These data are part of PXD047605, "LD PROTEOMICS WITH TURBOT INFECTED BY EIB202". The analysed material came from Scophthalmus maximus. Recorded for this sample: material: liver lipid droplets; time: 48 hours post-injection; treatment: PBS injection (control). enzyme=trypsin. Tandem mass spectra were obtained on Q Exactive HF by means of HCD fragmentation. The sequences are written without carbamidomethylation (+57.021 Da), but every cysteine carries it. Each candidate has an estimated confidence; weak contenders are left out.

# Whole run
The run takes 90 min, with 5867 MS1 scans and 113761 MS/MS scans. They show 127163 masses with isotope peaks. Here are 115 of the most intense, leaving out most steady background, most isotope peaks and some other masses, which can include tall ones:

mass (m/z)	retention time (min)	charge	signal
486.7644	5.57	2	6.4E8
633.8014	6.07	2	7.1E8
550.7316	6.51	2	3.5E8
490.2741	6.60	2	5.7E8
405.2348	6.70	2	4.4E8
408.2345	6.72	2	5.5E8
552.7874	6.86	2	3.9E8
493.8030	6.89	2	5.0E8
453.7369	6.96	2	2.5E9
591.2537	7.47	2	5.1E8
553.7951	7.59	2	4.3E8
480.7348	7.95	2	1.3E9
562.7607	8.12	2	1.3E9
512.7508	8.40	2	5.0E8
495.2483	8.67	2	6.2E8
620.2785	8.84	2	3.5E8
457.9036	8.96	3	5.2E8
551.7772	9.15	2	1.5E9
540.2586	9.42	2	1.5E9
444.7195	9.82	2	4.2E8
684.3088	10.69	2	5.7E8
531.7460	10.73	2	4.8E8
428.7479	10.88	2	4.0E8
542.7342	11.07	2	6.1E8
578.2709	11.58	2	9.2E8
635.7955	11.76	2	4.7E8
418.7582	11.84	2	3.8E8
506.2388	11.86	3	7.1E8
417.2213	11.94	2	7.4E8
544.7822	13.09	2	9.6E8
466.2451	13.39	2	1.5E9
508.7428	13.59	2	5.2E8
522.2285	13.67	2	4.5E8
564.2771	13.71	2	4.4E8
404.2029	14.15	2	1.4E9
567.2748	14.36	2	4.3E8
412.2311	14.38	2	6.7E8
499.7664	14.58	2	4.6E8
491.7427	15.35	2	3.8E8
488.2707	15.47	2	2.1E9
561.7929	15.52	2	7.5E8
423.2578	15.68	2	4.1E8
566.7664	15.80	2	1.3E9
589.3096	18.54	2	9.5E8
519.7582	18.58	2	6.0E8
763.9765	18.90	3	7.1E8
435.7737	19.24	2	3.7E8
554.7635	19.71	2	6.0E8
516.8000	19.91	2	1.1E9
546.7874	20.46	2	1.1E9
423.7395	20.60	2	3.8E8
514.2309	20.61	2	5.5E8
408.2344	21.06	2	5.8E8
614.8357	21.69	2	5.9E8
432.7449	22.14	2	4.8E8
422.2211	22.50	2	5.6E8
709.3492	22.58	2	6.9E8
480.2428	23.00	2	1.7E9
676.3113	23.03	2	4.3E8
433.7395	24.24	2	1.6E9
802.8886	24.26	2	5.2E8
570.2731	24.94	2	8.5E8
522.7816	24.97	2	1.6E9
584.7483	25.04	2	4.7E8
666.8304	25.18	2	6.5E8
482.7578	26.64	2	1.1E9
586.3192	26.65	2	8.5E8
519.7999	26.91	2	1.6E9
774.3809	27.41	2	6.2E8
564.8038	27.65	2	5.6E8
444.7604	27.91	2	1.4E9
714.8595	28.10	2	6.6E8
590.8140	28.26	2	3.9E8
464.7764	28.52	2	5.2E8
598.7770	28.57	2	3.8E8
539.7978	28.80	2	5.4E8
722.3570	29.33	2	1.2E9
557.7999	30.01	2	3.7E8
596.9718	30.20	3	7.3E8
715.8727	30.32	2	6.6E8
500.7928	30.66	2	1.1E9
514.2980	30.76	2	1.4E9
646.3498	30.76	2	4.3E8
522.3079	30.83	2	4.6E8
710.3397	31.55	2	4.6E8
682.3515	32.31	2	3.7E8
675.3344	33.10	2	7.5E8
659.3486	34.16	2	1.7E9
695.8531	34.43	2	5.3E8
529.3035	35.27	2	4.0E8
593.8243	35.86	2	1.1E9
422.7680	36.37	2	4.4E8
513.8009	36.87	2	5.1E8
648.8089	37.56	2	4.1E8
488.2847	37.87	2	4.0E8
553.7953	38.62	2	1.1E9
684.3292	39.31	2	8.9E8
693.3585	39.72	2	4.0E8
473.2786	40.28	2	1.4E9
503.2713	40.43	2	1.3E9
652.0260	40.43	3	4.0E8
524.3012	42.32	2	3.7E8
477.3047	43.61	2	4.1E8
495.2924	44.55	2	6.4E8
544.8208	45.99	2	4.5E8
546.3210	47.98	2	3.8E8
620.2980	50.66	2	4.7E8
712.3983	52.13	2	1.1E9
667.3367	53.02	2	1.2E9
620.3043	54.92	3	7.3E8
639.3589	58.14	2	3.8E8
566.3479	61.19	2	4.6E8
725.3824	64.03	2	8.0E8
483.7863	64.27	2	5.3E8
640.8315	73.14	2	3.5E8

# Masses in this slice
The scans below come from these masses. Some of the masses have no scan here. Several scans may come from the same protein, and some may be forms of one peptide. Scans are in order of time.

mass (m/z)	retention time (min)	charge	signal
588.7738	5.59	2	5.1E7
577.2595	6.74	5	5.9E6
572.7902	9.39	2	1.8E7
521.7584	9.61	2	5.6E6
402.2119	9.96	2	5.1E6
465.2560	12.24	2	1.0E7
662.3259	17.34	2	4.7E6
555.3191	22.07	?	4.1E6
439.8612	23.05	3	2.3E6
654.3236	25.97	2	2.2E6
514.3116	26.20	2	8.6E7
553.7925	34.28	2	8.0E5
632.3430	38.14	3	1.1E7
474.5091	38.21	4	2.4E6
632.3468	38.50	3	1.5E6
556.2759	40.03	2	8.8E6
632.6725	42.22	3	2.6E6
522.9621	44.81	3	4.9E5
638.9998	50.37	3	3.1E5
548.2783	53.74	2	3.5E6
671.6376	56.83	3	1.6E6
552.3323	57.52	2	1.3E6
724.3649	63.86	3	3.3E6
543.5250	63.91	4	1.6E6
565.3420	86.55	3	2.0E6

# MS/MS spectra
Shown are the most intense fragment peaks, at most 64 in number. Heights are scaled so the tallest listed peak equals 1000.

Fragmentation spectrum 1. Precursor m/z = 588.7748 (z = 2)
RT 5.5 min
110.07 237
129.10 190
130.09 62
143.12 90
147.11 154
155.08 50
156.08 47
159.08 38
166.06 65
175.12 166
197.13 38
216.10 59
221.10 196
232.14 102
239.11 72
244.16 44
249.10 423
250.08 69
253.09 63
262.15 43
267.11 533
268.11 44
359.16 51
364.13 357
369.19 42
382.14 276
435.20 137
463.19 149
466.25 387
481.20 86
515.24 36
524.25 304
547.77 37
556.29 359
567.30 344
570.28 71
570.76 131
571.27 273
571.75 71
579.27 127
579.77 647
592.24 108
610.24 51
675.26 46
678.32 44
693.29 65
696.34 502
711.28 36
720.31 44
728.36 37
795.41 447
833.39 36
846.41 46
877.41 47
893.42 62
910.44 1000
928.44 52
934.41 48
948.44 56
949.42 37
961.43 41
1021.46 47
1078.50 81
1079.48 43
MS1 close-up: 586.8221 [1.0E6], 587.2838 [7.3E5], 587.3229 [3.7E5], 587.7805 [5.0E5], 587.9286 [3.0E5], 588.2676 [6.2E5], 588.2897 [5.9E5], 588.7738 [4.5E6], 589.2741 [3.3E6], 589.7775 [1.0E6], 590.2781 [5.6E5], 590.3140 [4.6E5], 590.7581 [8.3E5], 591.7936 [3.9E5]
Best candidate: EHDVETPHGR
Chance of being right: 99%
Assignments: y8+ 910.44, precursor-H2O++ 579.77, b2+ 267.11, y6+ 696.34, y7+ 795.41, b2-H2O+ 249.10, y4+ 466.25, b3-H2O+ 364.13, y5+ 567.30, y9++ 524.25, b3+ 382.14, imm. H 110.07, y1+ 175.12, b4-H2O+ 463.19, b5-H2O+ 592.24, y2+ 232.14, b4+ 481.20, a2+ 239.11, b6-H2O+ 693.29, internal-HD 253.09, y8-NH3+ 893.42, b5+ 610.24

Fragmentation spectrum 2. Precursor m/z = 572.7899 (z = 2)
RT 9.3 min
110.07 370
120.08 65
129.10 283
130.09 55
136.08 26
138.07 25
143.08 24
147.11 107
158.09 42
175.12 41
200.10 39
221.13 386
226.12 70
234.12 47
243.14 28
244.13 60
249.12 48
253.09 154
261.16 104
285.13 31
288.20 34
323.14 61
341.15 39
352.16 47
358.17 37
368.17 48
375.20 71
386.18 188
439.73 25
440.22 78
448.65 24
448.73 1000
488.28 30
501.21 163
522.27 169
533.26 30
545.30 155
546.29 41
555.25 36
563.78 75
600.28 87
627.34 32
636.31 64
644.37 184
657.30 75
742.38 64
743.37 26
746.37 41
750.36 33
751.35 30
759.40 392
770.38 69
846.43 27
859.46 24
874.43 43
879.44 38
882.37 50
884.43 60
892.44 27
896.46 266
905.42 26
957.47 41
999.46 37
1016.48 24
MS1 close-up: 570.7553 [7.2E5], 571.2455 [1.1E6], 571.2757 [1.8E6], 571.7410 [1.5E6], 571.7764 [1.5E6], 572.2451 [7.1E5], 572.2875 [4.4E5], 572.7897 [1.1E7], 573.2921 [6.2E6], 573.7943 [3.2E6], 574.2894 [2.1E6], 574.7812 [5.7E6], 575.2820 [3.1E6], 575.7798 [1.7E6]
Best candidate: TFHDVGLNNK
Chance of being right: 99%
Assignments: y8++ 448.73, y7+ 759.40, a2+ 221.13, imm. H 110.07, y1-H2O+ 129.10, y8+ 896.46, b3+ 386.18, y6+ 644.37, y9++ 522.27, b4+ 501.21, y5+ 545.30, internal-HD 253.09, y1+ 147.11, y2+ 261.16, b5+ 600.28, y8-NH3++ 440.22, precursor-H2O++ 563.78, b6+ 657.30, y3+ 375.20, b7+ 770.38, imm. F 120.08, y7-NH3+ 742.38, y2-NH3+ 244.13, b8+ 884.43, y1-NH3+ 130.09, b3-H2O+ 368.17, b2+ 249.12, internal-HDV 352.16, y8-NH3+ 879.44, y3-NH3+ 358.17, y6-NH3+ 627.34, internal-FH 285.13, y4+ 488.28, y2-H2O+ 243.14, y8-H2O++ 439.73

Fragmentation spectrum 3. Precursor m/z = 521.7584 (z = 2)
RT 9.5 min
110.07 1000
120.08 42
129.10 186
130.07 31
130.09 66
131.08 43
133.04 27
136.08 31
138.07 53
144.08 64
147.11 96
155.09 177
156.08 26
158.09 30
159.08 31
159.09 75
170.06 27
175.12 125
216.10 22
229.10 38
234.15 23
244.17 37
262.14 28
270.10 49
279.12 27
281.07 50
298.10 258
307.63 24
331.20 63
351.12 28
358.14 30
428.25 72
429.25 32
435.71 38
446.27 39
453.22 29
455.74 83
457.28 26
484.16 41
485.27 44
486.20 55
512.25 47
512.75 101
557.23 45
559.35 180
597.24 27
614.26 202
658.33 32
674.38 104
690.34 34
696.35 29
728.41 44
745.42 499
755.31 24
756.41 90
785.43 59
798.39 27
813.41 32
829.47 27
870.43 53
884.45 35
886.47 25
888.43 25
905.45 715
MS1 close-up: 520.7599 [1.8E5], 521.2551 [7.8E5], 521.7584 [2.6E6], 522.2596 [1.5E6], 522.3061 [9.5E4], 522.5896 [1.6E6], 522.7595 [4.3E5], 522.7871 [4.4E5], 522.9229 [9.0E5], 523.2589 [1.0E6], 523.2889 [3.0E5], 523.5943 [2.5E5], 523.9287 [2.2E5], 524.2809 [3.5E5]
Best candidate: HCADITGLR
Chance of being right: 99%
Assignments: imm. H 110.07, y8+ 905.45, y7+ 745.42, b2+ 298.10, y5+ 559.35, y1+ 175.12, y6+ 674.38, precursor-H2O++ 512.75, a2+ 270.10, internal-TG-CO 131.08, b4+ 484.16, y4+ 446.27, y4-NH3+ 429.25, internal-TG 159.08, y1-NH3+ 158.09, y8++ 453.22, b3-H2O+ 351.12, imm. C(cam) 133.04, b5+ 597.24, y8-NH3+ 888.43, b7+ 755.31

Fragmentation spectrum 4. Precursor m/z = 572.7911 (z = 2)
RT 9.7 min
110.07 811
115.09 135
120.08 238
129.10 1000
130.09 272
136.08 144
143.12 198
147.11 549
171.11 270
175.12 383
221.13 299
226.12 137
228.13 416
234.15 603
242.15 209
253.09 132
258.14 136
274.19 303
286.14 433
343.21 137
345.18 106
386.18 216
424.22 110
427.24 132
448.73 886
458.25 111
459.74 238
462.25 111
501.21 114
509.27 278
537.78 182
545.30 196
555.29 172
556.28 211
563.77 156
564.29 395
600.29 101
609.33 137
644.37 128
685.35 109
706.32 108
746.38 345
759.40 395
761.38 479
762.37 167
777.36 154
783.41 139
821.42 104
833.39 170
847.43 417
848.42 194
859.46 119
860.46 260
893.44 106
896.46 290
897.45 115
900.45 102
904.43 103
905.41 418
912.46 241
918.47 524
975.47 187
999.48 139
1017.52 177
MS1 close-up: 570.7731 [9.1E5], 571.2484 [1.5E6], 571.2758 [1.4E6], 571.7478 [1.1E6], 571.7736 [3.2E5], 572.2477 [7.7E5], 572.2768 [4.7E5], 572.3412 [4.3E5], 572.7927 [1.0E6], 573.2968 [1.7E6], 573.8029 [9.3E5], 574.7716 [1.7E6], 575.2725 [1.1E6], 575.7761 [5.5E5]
Same precursor as scan 2 and at about the same time. The peaks in common include that scan's b3+, b4+, y1+, y5+, y6+, y7+, y8+ and y8++.
Best candidate: TFHDVGLNNK
Chance of being right: 99%
Assignments: y1-H2O+ 129.10, y8++ 448.73, imm. H 110.07, y1+ 147.11, y7+ 759.40, a2+ 221.13, y8+ 896.46, y1-NH3+ 130.09, imm. F 120.08, b3+ 386.18, y5+ 545.30, y6+ 644.37, b4+ 501.21

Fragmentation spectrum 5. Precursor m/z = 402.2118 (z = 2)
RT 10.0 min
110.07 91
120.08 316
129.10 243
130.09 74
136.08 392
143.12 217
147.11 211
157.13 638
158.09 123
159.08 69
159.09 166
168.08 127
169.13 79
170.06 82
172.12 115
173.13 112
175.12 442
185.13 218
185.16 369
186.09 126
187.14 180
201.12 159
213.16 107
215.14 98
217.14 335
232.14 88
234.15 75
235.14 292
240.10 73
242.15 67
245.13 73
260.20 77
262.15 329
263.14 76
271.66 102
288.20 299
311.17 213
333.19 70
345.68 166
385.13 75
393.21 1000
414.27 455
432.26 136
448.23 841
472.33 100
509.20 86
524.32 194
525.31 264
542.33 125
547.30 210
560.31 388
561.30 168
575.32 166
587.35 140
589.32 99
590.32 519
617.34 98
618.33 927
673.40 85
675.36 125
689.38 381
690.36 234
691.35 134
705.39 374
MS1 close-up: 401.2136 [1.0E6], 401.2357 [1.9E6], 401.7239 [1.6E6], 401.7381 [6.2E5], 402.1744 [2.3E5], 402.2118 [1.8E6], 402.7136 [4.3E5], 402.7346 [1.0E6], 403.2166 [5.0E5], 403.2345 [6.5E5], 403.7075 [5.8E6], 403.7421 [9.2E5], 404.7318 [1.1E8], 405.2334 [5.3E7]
Best candidate: QGAVWSR
Chance of being right: 99%
Assignments: precursor-H2O++ 393.21, y3+ 448.23, y1+ 175.12, y2+ 262.15, y4+ 547.30, imm. W 159.09, b2-H2O+ 168.08, b2+ 186.09, y6+ 675.36, a2+ 158.09, y2-NH3+ 245.13, b3-NH3+ 240.10

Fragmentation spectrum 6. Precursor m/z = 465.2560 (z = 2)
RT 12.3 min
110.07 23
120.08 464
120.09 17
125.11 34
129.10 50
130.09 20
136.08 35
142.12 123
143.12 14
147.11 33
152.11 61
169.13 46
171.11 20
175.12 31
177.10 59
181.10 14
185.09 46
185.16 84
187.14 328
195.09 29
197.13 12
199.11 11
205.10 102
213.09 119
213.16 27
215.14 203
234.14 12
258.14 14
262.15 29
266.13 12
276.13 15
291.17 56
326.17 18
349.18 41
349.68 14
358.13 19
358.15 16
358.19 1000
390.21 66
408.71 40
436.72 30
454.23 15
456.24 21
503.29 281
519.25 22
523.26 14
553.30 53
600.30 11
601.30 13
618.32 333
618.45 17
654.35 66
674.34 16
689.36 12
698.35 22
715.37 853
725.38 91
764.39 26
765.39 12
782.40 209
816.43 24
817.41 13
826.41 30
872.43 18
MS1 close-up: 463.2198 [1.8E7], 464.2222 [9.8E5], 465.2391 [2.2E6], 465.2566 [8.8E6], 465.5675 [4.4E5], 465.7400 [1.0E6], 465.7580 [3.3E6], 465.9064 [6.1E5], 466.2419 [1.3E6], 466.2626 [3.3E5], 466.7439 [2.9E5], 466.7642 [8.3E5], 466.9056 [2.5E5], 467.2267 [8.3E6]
Best candidate: LTPDLQSR
Chance of being right: 99%
Assignments: y6++ 358.19, y6+ 715.37, y5+ 618.32, a2+ 187.14, y4+ 503.29, b2+ 215.14, internal-PD 213.09, y3+ 390.21, internal-PD-CO 185.09, y6-H2O++ 349.18, y7++ 408.71, y1+ 175.12, y2+ 262.15, y6-NH3+ 698.35, internal-TP-CO 171.11, internal-PDL 326.17, internal-PDLQ 454.23, internal-TP-H2O 181.10, y6-NH3++ 349.68, y5-NH3+ 601.30, b2-H2O+ 197.13, internal-TP 199.11
Probable co-eluting peptide: FGATYVGSK (2+), giving y1+ 147.11, b2+ 205.10, y2+ 234.14, b3+ 276.13, y3+ 291.17, y5+ 553.30, y6+ 654.35, y7+ 725.38, y8+ 782.40

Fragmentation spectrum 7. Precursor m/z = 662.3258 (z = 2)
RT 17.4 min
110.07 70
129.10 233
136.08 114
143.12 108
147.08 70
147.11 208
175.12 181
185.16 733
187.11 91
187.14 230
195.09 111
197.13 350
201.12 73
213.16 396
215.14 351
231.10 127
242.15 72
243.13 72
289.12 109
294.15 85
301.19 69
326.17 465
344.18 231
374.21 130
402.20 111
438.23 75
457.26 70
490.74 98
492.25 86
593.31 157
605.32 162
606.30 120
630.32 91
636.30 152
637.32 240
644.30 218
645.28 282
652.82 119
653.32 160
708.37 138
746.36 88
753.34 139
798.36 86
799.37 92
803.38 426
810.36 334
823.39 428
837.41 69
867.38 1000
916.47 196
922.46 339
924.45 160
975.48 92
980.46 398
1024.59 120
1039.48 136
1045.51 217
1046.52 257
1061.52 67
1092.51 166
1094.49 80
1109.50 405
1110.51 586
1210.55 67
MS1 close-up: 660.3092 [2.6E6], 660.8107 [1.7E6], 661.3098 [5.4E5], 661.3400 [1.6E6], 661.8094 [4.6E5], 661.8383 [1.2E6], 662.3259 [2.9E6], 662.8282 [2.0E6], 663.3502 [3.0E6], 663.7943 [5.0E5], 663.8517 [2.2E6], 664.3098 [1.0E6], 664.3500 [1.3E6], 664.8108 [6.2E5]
Best candidate: LTELGGCTAM[Oxidation]VR
Chance of being right: 99%
Assignments: y8+ 867.38, b3-H2O+ 326.17, y8-CH4SO+ 803.38, y10+ 1109.50, y9+ 980.46, b2+ 215.14, b2-H2O+ 197.13, y7+ 810.36, y10-CH4SO+ 13C 1046.52, b3+ 344.18, a2+ 187.14, y10-CH4SO+ 1045.51, y1+ 175.12, precursor-H2O++ 653.32, y5+ 593.31, y6+ 753.34, y9++ 490.74, precursor-CH4SO++ 630.32, y7-CH4SO+ 746.36, b4+ 457.26, y11+ 1210.55
Probable co-eluting peptide: SSGGLVDAGAAYQK (2+), giving y1+ 147.11, b4+ 289.12, b5+ 402.20, y3+ 438.23, y7+ 708.37, y8+ 823.39, y9+ 922.46

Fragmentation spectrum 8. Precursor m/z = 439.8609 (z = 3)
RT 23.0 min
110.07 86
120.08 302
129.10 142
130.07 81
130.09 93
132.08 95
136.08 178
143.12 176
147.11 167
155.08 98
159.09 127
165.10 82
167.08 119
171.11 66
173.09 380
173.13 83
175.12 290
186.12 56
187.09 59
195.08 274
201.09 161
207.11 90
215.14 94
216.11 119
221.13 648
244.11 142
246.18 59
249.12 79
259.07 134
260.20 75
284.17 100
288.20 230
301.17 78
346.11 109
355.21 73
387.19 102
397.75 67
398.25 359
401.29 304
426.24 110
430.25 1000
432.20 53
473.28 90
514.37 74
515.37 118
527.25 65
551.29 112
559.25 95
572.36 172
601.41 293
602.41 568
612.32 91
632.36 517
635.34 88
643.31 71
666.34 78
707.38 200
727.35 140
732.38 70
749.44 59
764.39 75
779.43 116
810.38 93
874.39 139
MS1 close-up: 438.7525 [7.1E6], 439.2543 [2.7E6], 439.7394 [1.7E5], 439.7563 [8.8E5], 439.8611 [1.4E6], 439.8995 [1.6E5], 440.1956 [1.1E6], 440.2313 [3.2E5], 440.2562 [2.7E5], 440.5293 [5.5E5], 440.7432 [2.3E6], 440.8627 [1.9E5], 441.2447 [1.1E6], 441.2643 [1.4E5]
Best candidate: AEGWM[Oxidation]DWAAHK
Chance of being right: 99%
Assignments: a2+ 173.09, y1+ 147.11, b2+ 201.09, y1-H2O+ 129.10, y6+ 727.35, y7+ 874.39, imm. W 159.09, y4+ 426.24, y2+ 284.17, y9++ 559.25, y1-NH3+ 130.09, y5+ 612.32, imm. H 110.07, y3+ 355.21, y9-CH4SO++ 527.25

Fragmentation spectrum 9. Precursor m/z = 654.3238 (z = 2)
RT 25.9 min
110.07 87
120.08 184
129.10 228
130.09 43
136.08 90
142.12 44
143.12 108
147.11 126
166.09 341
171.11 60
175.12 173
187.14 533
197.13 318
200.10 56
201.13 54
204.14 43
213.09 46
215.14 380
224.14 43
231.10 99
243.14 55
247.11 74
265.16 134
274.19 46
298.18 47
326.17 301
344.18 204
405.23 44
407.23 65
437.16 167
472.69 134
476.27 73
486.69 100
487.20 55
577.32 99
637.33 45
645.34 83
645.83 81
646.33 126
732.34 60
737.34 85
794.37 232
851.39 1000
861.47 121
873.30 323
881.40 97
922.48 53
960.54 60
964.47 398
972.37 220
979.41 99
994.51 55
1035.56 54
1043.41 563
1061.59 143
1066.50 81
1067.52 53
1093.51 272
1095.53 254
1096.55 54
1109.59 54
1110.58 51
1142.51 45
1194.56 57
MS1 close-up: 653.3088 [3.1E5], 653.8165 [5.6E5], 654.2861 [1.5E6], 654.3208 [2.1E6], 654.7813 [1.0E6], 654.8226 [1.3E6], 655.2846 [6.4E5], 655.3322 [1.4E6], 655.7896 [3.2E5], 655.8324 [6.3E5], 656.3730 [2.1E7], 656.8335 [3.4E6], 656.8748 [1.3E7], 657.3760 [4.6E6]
Relative to scan 7, the neutral mass is about 16.00 Da lighter. Shared peaks include scan 7's b2+, b3+ and y1+. Shifted by that mass: that scan's y5+ to 577.32, y6+ to 737.34, y7+ to 794.37, y8+ to 851.39, y9+ to 964.47.
Best candidate: LTELGGCTAMVR
Chance of being right: 99%
Assignments: y8+ 851.39, a2+ 187.14, y9+ 964.47, b2+ 215.14, b2-H2O+ 197.13, b3-H2O+ 326.17, y10+ 1093.51, y7+ 794.37, b3+ 344.18, y1+ 175.12, internal-LG-CO 143.12, y5+ 577.32, internal-TE 231.10, y6+ 737.34, y4+ 476.27, internal-LG 171.11, y11+ 1194.56, internal-EL 243.14, internal-TE-H2O 213.09, y2+ 274.19, y3+ 405.23

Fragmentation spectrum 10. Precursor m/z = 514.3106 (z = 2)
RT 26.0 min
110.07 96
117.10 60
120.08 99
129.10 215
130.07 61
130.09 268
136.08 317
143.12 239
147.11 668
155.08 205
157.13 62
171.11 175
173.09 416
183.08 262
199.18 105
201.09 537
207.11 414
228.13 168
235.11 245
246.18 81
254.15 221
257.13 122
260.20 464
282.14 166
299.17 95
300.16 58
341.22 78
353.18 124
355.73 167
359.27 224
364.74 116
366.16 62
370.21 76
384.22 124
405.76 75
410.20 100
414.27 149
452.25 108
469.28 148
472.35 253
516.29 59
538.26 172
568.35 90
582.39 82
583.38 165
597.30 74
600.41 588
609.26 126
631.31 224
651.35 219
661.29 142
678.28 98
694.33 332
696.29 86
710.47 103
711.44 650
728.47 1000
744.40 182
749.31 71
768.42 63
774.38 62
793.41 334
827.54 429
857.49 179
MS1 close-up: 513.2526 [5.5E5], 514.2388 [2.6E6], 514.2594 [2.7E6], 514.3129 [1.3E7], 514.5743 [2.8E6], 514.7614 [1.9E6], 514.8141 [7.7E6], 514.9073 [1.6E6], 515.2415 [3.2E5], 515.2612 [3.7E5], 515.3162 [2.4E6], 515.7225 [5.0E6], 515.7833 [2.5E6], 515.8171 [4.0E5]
Best candidate: EAVQQLVIK
Chance of being right: 99%
Assignments: y6+ 728.47, y1+ 147.11, y6-NH3+ 711.44, y5+ 600.41, b2+ 201.09, y2+ 260.20, y7+ 827.54, a2+ 173.09, y1-NH3+ 130.09, b2-H2O+ 183.08, y4+ 472.35, internal-AV-CO 143.12, y3+ 359.27, b6-H2O+ 651.35, y1-H2O+ 129.10, internal-AV 171.11, b5-H2O+ 538.26, internal-VQ 228.13, b3-H2O+ 282.14, y5-NH3+ 583.38, y7++ 414.27, internal-VQQL 469.28, internal-QQ 257.13, y6++ 364.74, b4-H2O+ 410.20, internal-AVQ 299.17, internal-QLV 341.22, internal-QQL 370.21, y7-NH3++ 405.76, b7+ 768.42, b3+ 300.16

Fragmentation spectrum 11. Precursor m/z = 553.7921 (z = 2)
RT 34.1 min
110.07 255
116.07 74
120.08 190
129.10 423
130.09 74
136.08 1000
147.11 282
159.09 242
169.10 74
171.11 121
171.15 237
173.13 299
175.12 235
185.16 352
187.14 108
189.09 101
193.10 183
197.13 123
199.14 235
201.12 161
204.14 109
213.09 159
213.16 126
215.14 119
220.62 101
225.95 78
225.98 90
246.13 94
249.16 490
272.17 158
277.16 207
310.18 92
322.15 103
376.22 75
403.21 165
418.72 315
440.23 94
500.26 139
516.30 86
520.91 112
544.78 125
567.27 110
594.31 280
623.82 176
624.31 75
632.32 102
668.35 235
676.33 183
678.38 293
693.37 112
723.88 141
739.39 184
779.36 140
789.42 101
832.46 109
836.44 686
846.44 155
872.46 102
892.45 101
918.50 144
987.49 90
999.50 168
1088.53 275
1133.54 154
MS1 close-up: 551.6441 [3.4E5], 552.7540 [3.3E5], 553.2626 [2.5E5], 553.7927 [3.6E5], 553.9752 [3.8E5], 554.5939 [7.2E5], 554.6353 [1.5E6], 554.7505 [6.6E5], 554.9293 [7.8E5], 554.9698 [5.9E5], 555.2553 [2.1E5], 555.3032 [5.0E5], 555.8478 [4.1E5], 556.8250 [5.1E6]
Best candidate: LTLM[Oxidation]VDVDGK
Chance of being right: 90%
Assignments: y1-H2O+ 129.10, y1+ 147.11, y7+ 779.36, precursor-H2O++ 544.78, b2-H2O+ 197.13, b2+ 215.14, y2+ 204.14, a2+ 187.14, y6+ 632.32, y8+ 892.45, y1-NH3+ 130.09
Probable co-eluting peptide: TPDYWYPADLHQR (3+), giving y1+ 175.12, y3+ 440.23, y5+ 668.35, y6+ 739.39, y7+ 836.44, y8+ 999.50

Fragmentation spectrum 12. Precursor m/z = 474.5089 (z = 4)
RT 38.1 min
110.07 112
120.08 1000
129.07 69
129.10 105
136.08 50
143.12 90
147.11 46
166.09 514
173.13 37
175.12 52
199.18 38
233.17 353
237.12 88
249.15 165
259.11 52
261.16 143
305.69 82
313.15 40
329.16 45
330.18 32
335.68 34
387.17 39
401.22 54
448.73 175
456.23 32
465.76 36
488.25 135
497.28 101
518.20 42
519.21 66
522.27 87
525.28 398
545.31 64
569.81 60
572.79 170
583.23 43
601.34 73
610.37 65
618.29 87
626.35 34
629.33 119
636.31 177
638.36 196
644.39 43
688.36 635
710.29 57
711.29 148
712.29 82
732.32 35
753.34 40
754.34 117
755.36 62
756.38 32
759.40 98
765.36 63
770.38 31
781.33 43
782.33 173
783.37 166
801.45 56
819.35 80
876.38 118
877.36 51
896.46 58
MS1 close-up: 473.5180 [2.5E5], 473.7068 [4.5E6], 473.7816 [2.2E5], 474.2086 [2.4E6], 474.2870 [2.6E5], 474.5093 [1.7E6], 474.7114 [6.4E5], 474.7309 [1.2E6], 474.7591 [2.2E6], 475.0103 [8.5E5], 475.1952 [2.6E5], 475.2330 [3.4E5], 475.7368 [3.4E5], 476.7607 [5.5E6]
Compared with scan 4, the neutral mass is about 750.44 Da heavier. The peaks in common include that scan's y1+, y5+, y7+, y8+ and y8++.
Best candidate: GDRPVILTFHDVGLNNK
Chance of being right: 99%
Assignments: imm. F 120.08, b5+ 525.28, b6+ 638.36, y8++ 448.73, y10++ 572.79, y2+ 261.16, y11++ 629.33, imm. H 110.07, y1-H2O+ 129.10, a5+ 497.28, y7+ 759.40, y9++ 522.27, a6+ 610.37, y5+ 545.31, y8+ 896.46, y1+ 147.11, b3+ 329.16

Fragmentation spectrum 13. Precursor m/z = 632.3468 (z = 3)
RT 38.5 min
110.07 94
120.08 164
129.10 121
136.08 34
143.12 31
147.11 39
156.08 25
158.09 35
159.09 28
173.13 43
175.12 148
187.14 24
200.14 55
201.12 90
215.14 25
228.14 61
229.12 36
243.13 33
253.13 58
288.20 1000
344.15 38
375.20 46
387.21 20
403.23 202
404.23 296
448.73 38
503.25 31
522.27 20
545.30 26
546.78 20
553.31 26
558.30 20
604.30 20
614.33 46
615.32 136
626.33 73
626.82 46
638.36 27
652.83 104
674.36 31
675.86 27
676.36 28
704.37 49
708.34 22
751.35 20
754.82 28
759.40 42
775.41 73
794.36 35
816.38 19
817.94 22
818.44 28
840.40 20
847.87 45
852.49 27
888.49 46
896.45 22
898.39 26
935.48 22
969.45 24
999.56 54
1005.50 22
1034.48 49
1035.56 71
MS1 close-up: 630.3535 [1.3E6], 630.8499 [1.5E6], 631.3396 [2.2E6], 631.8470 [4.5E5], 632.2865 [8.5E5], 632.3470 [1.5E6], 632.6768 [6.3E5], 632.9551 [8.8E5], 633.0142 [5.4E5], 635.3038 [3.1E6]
The same neutral mass as scan 12, at another charge and at about the same time. The peaks in common include that scan's b6+, y1+, y5+, y7+, y8+, y8++ and y9++.
Best candidate: GDRPVILTFHDVGLNNK
Chance of being right: 90%
Assignments: imm. F 120.08, y1-H2O+ 129.10, imm. H 110.07, y14-NH3++ 775.41, b11++ 626.33, b9+ 999.56, b13++ 704.37, y3+ 375.20, y7+ 759.40, y1+ 147.11, y8++ 448.73, b12++ 13C 676.36, b15++ 13C 818.44, b8+ 852.49, b12++ 675.86, b6+ 638.36, y5+ 545.30, b3-H2O++ 156.08, b15++ 817.94, y8+ 896.45, y9++ 522.27

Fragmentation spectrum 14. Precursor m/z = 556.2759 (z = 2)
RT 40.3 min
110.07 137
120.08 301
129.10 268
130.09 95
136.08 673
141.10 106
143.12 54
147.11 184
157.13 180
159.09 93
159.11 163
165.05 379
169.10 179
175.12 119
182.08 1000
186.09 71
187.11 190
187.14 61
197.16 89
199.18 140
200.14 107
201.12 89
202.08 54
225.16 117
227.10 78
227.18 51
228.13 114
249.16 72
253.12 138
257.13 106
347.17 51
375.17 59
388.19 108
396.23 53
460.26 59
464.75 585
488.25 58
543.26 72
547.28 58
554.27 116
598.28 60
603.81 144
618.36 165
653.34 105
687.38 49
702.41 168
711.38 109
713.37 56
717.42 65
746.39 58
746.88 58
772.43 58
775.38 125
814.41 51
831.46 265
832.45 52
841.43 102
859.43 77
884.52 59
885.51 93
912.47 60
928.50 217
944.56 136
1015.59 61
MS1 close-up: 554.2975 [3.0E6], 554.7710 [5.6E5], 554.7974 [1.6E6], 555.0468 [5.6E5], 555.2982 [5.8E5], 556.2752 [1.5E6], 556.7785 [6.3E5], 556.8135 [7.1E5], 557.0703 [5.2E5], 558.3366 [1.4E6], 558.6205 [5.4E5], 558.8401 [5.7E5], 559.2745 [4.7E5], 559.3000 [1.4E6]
Best candidate: SVIGM[Oxidation]GIGAGAY
Chance of being right: 65%
Next best: none of these (confidence 35%)
Assignments: y1+ 182.08, imm. Y 136.08, b2+ 187.11, b2-H2O+ 169.10, a2+ 159.11, y2+ 253.12, internal-GIG 228.13, internal-GAGA 257.13, b10-H2O+ 841.43, b10+ 859.43, b6-H2O+ 543.26, internal-GAG 186.09, b11-H2O+ 912.47, internal-IGM[Oxidation]G 375.17, b8-H2O+ 713.37

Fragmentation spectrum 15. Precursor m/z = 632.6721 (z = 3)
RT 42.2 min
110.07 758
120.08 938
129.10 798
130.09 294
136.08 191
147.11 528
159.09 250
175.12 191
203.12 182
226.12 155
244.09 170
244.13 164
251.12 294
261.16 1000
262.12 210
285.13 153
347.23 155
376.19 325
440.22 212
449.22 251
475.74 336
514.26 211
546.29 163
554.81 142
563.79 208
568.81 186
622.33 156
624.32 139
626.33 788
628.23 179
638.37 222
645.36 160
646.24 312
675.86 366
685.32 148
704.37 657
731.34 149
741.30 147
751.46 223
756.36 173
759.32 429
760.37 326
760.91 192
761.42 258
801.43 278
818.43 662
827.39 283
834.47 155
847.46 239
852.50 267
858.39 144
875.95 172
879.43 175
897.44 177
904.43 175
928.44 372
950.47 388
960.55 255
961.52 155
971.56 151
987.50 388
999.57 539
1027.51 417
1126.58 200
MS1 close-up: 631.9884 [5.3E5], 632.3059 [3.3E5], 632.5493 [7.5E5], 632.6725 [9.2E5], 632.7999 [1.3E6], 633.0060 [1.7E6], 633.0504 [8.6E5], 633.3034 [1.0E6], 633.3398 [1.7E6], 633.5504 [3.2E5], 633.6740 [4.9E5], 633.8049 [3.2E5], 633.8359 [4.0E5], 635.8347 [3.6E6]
Relative to scan 13, this peptide measures about 0.98 Da heavier. Recurring here: scan 13's b6+, b8+, b9+, b11++, b12++, b13++ and y1+. Shifted by that mass, divided by the ion's charge: that scan's b15++ to 818.43, y3+ to 376.19, y5+ to 546.29, y8+ to 897.44, y8++ to 449.22.
Best candidate: GDRPVILTFHDVGLN[Deamidated]NK
Chance of being right: 99%
Assignments: y2+ 261.16, imm. F 120.08, y1-H2O+ 129.10, b11++ 626.33, imm. H 110.07, b15++ 818.43, b13++ 704.37, b9+ 999.57, y1+ 147.11, b12++ 675.86, y3+ 376.19, y1-NH3+ 130.09, b8+ 852.50, b14++ 13C 761.42, y8++ 449.22, b6+ 638.37, y8-H2O++ 440.22, b14++ 760.91, b10++ 568.81, y8+ 897.44, y8-H2O+ 879.43, y2-NH3+ 244.13, y5+ 546.29, y6+ 645.36, b8-H2O+ 834.47, internal-FH 285.13, a9+ 971.56

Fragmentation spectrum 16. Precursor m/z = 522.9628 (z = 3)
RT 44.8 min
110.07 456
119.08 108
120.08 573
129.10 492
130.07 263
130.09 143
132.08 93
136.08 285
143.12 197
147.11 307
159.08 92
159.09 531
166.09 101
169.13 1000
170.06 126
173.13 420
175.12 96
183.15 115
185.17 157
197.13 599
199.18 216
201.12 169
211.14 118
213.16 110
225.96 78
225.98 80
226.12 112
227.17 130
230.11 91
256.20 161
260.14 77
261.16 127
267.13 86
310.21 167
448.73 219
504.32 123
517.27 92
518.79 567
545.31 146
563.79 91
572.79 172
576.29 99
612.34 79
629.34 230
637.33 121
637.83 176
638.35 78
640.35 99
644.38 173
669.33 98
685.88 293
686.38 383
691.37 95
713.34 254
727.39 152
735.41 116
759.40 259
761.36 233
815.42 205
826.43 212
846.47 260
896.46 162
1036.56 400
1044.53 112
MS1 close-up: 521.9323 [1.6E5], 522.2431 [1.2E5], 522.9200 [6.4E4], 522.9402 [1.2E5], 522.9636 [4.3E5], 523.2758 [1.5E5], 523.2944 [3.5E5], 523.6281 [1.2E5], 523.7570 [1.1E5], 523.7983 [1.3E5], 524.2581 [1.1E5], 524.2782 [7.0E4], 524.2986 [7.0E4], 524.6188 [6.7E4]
Compared with scan 12, this peptide measures about 328.14 Da lighter. Shared peaks include scan 12's y1+, y2+, y5+, y7+, y8+, y8++, y10++ and y11++.
Best candidate: PVILTFHDVGLNNK
Chance of being right: 99%
Assignments: a2+ 169.13, b2+ 197.13, imm. F 120.08, y1-H2O+ 129.10, imm. H 110.07, y12++ 13C 686.38, y1+ 147.11, y12++ 685.88, y7+ 759.40, y11++ 629.34, y8++ 448.73, y6+ 644.38, y10++ 572.79, b3+ 310.21, y8+ 896.46, y5+ 545.31, y1-NH3+ 130.09, y2+ 261.16, y13++ 735.41, y10-H2O++ 563.79

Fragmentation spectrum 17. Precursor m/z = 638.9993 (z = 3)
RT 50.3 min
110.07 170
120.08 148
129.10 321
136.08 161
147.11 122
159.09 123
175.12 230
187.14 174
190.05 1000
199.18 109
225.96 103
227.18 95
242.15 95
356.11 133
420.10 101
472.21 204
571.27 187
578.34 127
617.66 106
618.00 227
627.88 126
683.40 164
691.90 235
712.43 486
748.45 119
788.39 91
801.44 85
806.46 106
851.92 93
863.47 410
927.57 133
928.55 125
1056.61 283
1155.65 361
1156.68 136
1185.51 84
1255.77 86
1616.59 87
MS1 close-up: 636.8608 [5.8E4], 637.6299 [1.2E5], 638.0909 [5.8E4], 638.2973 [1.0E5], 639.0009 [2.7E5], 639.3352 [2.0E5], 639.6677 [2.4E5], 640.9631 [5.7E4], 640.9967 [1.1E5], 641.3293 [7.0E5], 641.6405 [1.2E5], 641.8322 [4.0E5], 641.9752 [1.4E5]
Best candidate: [Acetyl]-M[Oxidation]DDIQVVESKPLLVDR
Chance of being right: 99%
Assignments: b1+ 190.05, y6+ 712.43, y15++ 863.47, y9+ 1056.61, y12++ 691.90, y1+ 175.12, precursor-CH4SO+++ 13C 618.00, internal-DDIQ 472.21, y12-NH3++ 683.40, b3-CH4SO+ 356.11, y8+ 927.57, y10++ 578.34, y11++ 627.88, y13++ 748.45, internal-LL-CO 199.18, precursor-CH4SO+++ 617.66, b3+ 420.10, internal-IQ 242.15, internal-LL 227.18

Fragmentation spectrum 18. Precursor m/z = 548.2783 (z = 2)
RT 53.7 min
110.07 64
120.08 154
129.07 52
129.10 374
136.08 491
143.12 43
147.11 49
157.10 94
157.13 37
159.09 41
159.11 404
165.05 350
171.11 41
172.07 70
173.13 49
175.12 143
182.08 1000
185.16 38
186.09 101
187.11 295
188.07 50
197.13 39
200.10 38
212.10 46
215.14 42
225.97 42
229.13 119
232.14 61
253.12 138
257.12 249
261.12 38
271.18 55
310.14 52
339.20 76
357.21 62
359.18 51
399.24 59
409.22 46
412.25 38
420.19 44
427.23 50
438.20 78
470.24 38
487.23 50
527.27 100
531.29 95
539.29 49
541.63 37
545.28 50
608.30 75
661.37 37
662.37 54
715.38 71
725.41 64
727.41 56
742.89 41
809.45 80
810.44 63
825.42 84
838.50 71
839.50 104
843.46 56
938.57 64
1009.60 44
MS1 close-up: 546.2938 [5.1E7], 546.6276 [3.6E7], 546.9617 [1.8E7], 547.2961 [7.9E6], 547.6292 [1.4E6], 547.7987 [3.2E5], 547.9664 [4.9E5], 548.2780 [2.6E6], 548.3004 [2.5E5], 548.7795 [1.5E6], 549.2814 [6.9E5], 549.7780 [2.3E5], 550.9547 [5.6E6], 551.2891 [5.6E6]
Best candidate: SVIGMGIGAGAY
Chance of being right: 99%
Assignments: y1+ 182.08, imm. Y 136.08, a2+ 159.11, b2+ 187.11, internal-GAGA 257.12, y2+ 253.12, internal-GAG 186.09, b6-H2O+ 527.27, y5+ 438.20, b4-H2O+ 339.20, y7+ 608.30, b8+ 715.38, b4+ 357.21, internal-GA 129.07, y3+ 310.14, internal-IGMG 359.18, b6+ 545.28, internal-IG-CO 143.12, internal-IG 171.11, b5-H2O+ 470.24, internal-AGA 200.10

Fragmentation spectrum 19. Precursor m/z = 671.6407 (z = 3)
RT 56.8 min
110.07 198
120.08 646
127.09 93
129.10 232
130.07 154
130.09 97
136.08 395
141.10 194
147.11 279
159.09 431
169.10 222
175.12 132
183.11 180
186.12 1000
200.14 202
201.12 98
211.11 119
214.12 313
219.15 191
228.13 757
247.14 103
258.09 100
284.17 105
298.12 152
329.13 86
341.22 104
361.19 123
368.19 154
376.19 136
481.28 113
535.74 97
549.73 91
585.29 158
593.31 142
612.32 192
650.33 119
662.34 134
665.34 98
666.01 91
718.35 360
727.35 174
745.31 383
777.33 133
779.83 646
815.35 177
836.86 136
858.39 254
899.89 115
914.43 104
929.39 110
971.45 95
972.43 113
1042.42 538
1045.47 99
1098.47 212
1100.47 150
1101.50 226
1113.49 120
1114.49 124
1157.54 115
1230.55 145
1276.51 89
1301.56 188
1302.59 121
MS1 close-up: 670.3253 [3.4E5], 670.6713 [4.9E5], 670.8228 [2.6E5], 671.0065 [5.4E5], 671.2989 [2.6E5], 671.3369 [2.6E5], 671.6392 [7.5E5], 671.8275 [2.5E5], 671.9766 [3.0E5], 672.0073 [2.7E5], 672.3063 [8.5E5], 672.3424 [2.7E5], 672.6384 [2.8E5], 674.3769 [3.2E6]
Against scan 8, this peptide measures about 695.34 Da heavier. Shared peaks include scan 8's y1+, y2+, y5+ and y6+.
Best candidate: ININPCAEGWMDWAAHK
Chance of being right: 99%
Assignments: b2+ 228.13, y13++ 779.83, imm. W 159.09, y1+ 147.11, y7+ 858.39, y1-H2O+ 129.10, y9+ 1101.50, a2+ 200.14, imm. H 110.07, y5+ 612.32, y11+ 1301.56, y6+ 727.35, y10+ 1230.55, b2-NH3+ 211.11, y2+ 284.17, b3+ 341.22, y1-NH3+ 130.09, internal-PCA 329.13

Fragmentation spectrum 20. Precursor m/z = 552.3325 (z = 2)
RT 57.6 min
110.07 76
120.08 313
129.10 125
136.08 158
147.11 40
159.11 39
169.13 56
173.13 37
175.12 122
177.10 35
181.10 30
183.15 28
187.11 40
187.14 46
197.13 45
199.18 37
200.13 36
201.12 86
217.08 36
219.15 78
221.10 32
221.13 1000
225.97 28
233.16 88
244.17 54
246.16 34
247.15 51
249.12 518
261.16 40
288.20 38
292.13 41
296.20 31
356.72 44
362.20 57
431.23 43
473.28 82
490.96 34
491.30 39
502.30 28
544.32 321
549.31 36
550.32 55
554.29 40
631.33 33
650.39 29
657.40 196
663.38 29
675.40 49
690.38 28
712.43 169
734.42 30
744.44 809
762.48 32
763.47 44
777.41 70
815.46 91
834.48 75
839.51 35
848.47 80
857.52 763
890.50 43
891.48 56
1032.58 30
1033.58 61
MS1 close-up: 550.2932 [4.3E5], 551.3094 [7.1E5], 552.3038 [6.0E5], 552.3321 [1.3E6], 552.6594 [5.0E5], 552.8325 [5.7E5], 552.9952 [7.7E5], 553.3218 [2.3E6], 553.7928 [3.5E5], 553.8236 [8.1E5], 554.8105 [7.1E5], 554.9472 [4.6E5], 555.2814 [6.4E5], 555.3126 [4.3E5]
Best candidate: VFISLQQIR
Chance of being right: 99%
Assignments: y6+ 744.44, y7+ 857.52, y4+ 544.32, imm. F 120.08, y5+ 657.40, y1+ 175.12, a2+ 219.15, b2+ 247.15, y2+ 288.20, y7-H2O+ 839.51

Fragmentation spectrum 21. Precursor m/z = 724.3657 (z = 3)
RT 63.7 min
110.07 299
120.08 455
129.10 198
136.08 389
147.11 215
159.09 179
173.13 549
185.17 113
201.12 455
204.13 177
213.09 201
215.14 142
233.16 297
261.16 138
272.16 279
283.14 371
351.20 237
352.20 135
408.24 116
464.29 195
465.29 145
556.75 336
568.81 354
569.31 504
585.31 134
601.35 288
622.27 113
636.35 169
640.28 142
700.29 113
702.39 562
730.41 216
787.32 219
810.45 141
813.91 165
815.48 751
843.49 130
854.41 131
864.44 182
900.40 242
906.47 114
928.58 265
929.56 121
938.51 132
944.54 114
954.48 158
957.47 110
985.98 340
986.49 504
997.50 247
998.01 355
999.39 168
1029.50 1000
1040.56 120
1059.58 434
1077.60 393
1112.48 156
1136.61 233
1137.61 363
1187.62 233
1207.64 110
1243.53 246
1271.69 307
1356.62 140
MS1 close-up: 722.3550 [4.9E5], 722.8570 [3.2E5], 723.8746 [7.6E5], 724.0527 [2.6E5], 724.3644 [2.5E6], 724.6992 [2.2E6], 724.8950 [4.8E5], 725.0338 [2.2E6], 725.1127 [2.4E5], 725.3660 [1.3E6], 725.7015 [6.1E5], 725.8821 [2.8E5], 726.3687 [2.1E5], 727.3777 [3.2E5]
Best candidate: ISGWTHAM[Oxidation]PDMIITHLFGK
Chance of being right: 99%
Assignments: y18++ 1029.50, y7+ 815.48, y6+ 702.39, a2+ 173.13, y17++ 13C 986.49, b2+ 201.12, imm. F 120.08, y18-CH4SO++ 13C 998.01, y17++ 985.98, b10++ 556.75, y11+ 1271.69, imm. H 110.07, y5+ 601.35, y8+ 928.58, y18-CH4SO++ 997.50, b11+ 1243.53, b8+ 900.40, y3+ 351.20, y1+ 147.11, internal-PD 213.09, y1-H2O+ 129.10, y4+ 464.29, y15++ 864.44, imm. W 159.09, y2+ 204.13, y11++ 636.35, y14++ 813.91, b10+ 1112.48, internal-IITH 465.29, internal-IT 215.14, b12+ 1356.62, internal-ITH 352.20, b15++ 854.41, y7++ 408.24, b11++ 622.27, y16++ 957.47
Probable co-eluting peptide: FLQDTIEEIALR (2+), giving b2+ 261.16, y6+ 730.41, y7+ 843.49, y8+ 944.54, y10+ 1187.62

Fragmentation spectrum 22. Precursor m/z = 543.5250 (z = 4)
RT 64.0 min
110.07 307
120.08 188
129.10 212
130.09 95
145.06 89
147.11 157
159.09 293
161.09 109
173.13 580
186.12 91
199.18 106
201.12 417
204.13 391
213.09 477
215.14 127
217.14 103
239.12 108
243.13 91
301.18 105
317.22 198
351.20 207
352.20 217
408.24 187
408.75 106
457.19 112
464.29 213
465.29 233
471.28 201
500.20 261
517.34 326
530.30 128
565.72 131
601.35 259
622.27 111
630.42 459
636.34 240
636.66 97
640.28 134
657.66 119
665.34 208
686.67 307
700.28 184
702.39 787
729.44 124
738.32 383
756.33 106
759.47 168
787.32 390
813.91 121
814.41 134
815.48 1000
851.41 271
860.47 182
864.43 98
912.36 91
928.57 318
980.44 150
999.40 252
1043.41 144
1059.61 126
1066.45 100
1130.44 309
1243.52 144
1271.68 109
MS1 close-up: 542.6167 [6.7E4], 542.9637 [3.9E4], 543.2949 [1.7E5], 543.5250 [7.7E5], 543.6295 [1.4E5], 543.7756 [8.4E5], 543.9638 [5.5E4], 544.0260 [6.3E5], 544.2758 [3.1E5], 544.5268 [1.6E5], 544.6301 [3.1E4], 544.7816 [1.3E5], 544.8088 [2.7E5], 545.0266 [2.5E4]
Same neutral mass as scan 21, at another charge and at about the same time. Shared peaks include scan 21's y6+, y7+, y7++, y8+, y11+, y11++, y14++ and y15++.
Best candidate: ISGWTHAM[Oxidation]PDMIITHLFGK
Chance of being right: 99%
Assignments: y7+ 815.48, y6+ 702.39, a2+ 173.13, internal-PD 213.09, b2+ 201.12, y2+ 204.13, y8+ 928.57, y18+++ 686.67, imm. H 110.07, imm. W 159.09, y5+ 601.35, y11++ 636.34, internal-ITH 352.20, y4+ 464.29, y1-H2O+ 129.10, y3+ 351.20, imm. F 120.08, y7++ 408.24, y1+ 147.11, b11+ 1243.52, y14++ 13C 814.41, y9++ 530.30, internal-IT 215.14, y9+ 1059.61, y14++ 813.91, y17+++ 657.66, internal-THAM[Oxidation] 457.19, b11++ 622.27, y11+ 1271.68, internal-TH 239.12, y5++ 301.18, y15++ 864.43, y1-NH3+ 130.09, y2-H2O+ 186.12, internal-SG 145.06

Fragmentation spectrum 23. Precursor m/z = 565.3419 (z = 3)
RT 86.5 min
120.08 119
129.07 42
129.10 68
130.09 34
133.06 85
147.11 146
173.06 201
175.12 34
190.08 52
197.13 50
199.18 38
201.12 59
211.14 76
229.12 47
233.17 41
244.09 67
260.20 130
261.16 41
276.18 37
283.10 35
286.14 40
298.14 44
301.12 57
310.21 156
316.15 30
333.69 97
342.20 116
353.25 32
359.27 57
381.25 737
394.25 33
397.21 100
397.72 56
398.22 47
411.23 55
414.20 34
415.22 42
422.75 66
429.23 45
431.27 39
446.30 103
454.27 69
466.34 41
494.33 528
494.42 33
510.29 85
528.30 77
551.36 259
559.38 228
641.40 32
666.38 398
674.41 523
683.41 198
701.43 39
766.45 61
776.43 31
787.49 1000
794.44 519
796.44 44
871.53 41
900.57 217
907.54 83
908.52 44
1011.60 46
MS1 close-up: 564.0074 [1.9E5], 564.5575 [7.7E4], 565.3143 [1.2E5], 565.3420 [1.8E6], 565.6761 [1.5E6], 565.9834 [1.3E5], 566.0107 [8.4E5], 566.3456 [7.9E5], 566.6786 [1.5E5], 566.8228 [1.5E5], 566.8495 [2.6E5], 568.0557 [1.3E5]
Best candidate: ELPGLREAVQQLVIK isolated at M+1
Chance of being right: 35%
Next best: none of these (confidence 65%)
Assignments: b6+ 666.38, y1+ 147.11, y2+ 260.20, b4+ 397.21, b6++ 333.69, b5+ 510.29, y1-H2O+ 129.10, y3+ 359.27, b7++ 398.22, y1-NH3+ 130.09

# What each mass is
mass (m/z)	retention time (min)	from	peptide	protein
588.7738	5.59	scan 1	EHDVETPHGR	Protein NDRG1-like (A0A2U9CYR0)
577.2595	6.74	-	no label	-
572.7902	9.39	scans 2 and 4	TFHDVGLNNK	Protein NDRG1-like (A0A2U9CYR0)
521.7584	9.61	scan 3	HCADITGLR	Putative VIP36-like protein isoform 2 (A0A2U9BSK1)
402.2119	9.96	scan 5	QGAVWSR	Putative VIP36-like protein isoform 2 (A0A2U9BSK1)
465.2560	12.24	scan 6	LTPDLQSR	Putative VIP36-like protein isoform 2 (A0A2U9BSK1)
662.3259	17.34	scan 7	LTELGGCTAM[Oxidation]VR	Putative VIP36-like protein isoform 2 (A0A2U9BSK1)
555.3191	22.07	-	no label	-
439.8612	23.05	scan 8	AEGWM[Oxidation]DWAAHK	Protein NDRG1-like (A0A2U9CYR0)
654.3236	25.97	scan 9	LTELGGCTAMVR	Putative VIP36-like protein isoform 2 (A0A2U9BSK1)
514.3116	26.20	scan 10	EAVQQLVIK	Protein NDRG1-like (A0A2U9CYR0)
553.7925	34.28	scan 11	LTLM[Oxidation]VDVDGK	Putative VIP36-like protein isoform 2 (A0A2U9BSK1)
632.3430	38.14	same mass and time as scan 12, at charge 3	GDRPVILTFHDVGLNNK	Protein NDRG1-like (A0A2U9CYR0)
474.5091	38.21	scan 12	GDRPVILTFHDVGLNNK	Protein NDRG1-like (A0A2U9CYR0)
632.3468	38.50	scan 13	GDRPVILTFHDVGLNNK	Protein NDRG1-like (A0A2U9CYR0)
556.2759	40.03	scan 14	SVIGM[Oxidation]GIGAGAY (uncertain)	Protein NDRG1-like (A0A2U9CYR0), if the peptide is right
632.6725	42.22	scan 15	GDRPVILTFHDVGLN[Deamidated]NK	Protein NDRG1-like (A0A2U9CYR0)
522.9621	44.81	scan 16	PVILTFHDVGLNNK	Protein NDRG1-like (A0A2U9CYR0)
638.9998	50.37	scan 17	[Acetyl]-M[Oxidation]DDIQVVESKPLLVDR	Protein NDRG1-like (A0A2U9CYR0)
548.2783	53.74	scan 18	SVIGMGIGAGAY	Protein NDRG1-like (A0A2U9CYR0)
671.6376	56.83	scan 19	ININPCAEGWMDWAAHK	Protein NDRG1-like (A0A2U9CYR0)
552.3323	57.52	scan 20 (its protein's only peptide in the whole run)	VFISLQQIR	paqr7a (rests on one peptide)
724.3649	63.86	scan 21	ISGWTHAM[Oxidation]PDMIITHLFGK	Protein NDRG1-like (A0A2U9CYR0)
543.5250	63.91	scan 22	ISGWTHAM[Oxidation]PDMIITHLFGK	Protein NDRG1-like (A0A2U9CYR0)
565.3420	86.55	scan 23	ELPGLREAVQQLVIK isolated at M+1 (only a guess)	Protein NDRG1-like (A0A2U9CYR0), if the peptide is right

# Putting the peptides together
- Scans 1, 2, 4, 8, 10, 12, 13, 15, 16, 17, 18, 19, 21 and 22: 10 peptides of Protein NDRG1-like (SMAX5B_015639, A0A2U9CYR0). These scans cover residues 1-16, 23-41, 52-68, 131-142 and 161-196 of its 389 residues. Scans 14 and 23 may belong here too.
- Scans 3, 5, 6, 7, 9 and 11: 5 peptides of Putative VIP36-like protein isoform 2 (SMAX5B_022057, A0A2U9BSK1). These scans cover residues 93-107, 200-211, 228-237 and 242-250 of its 357 residues.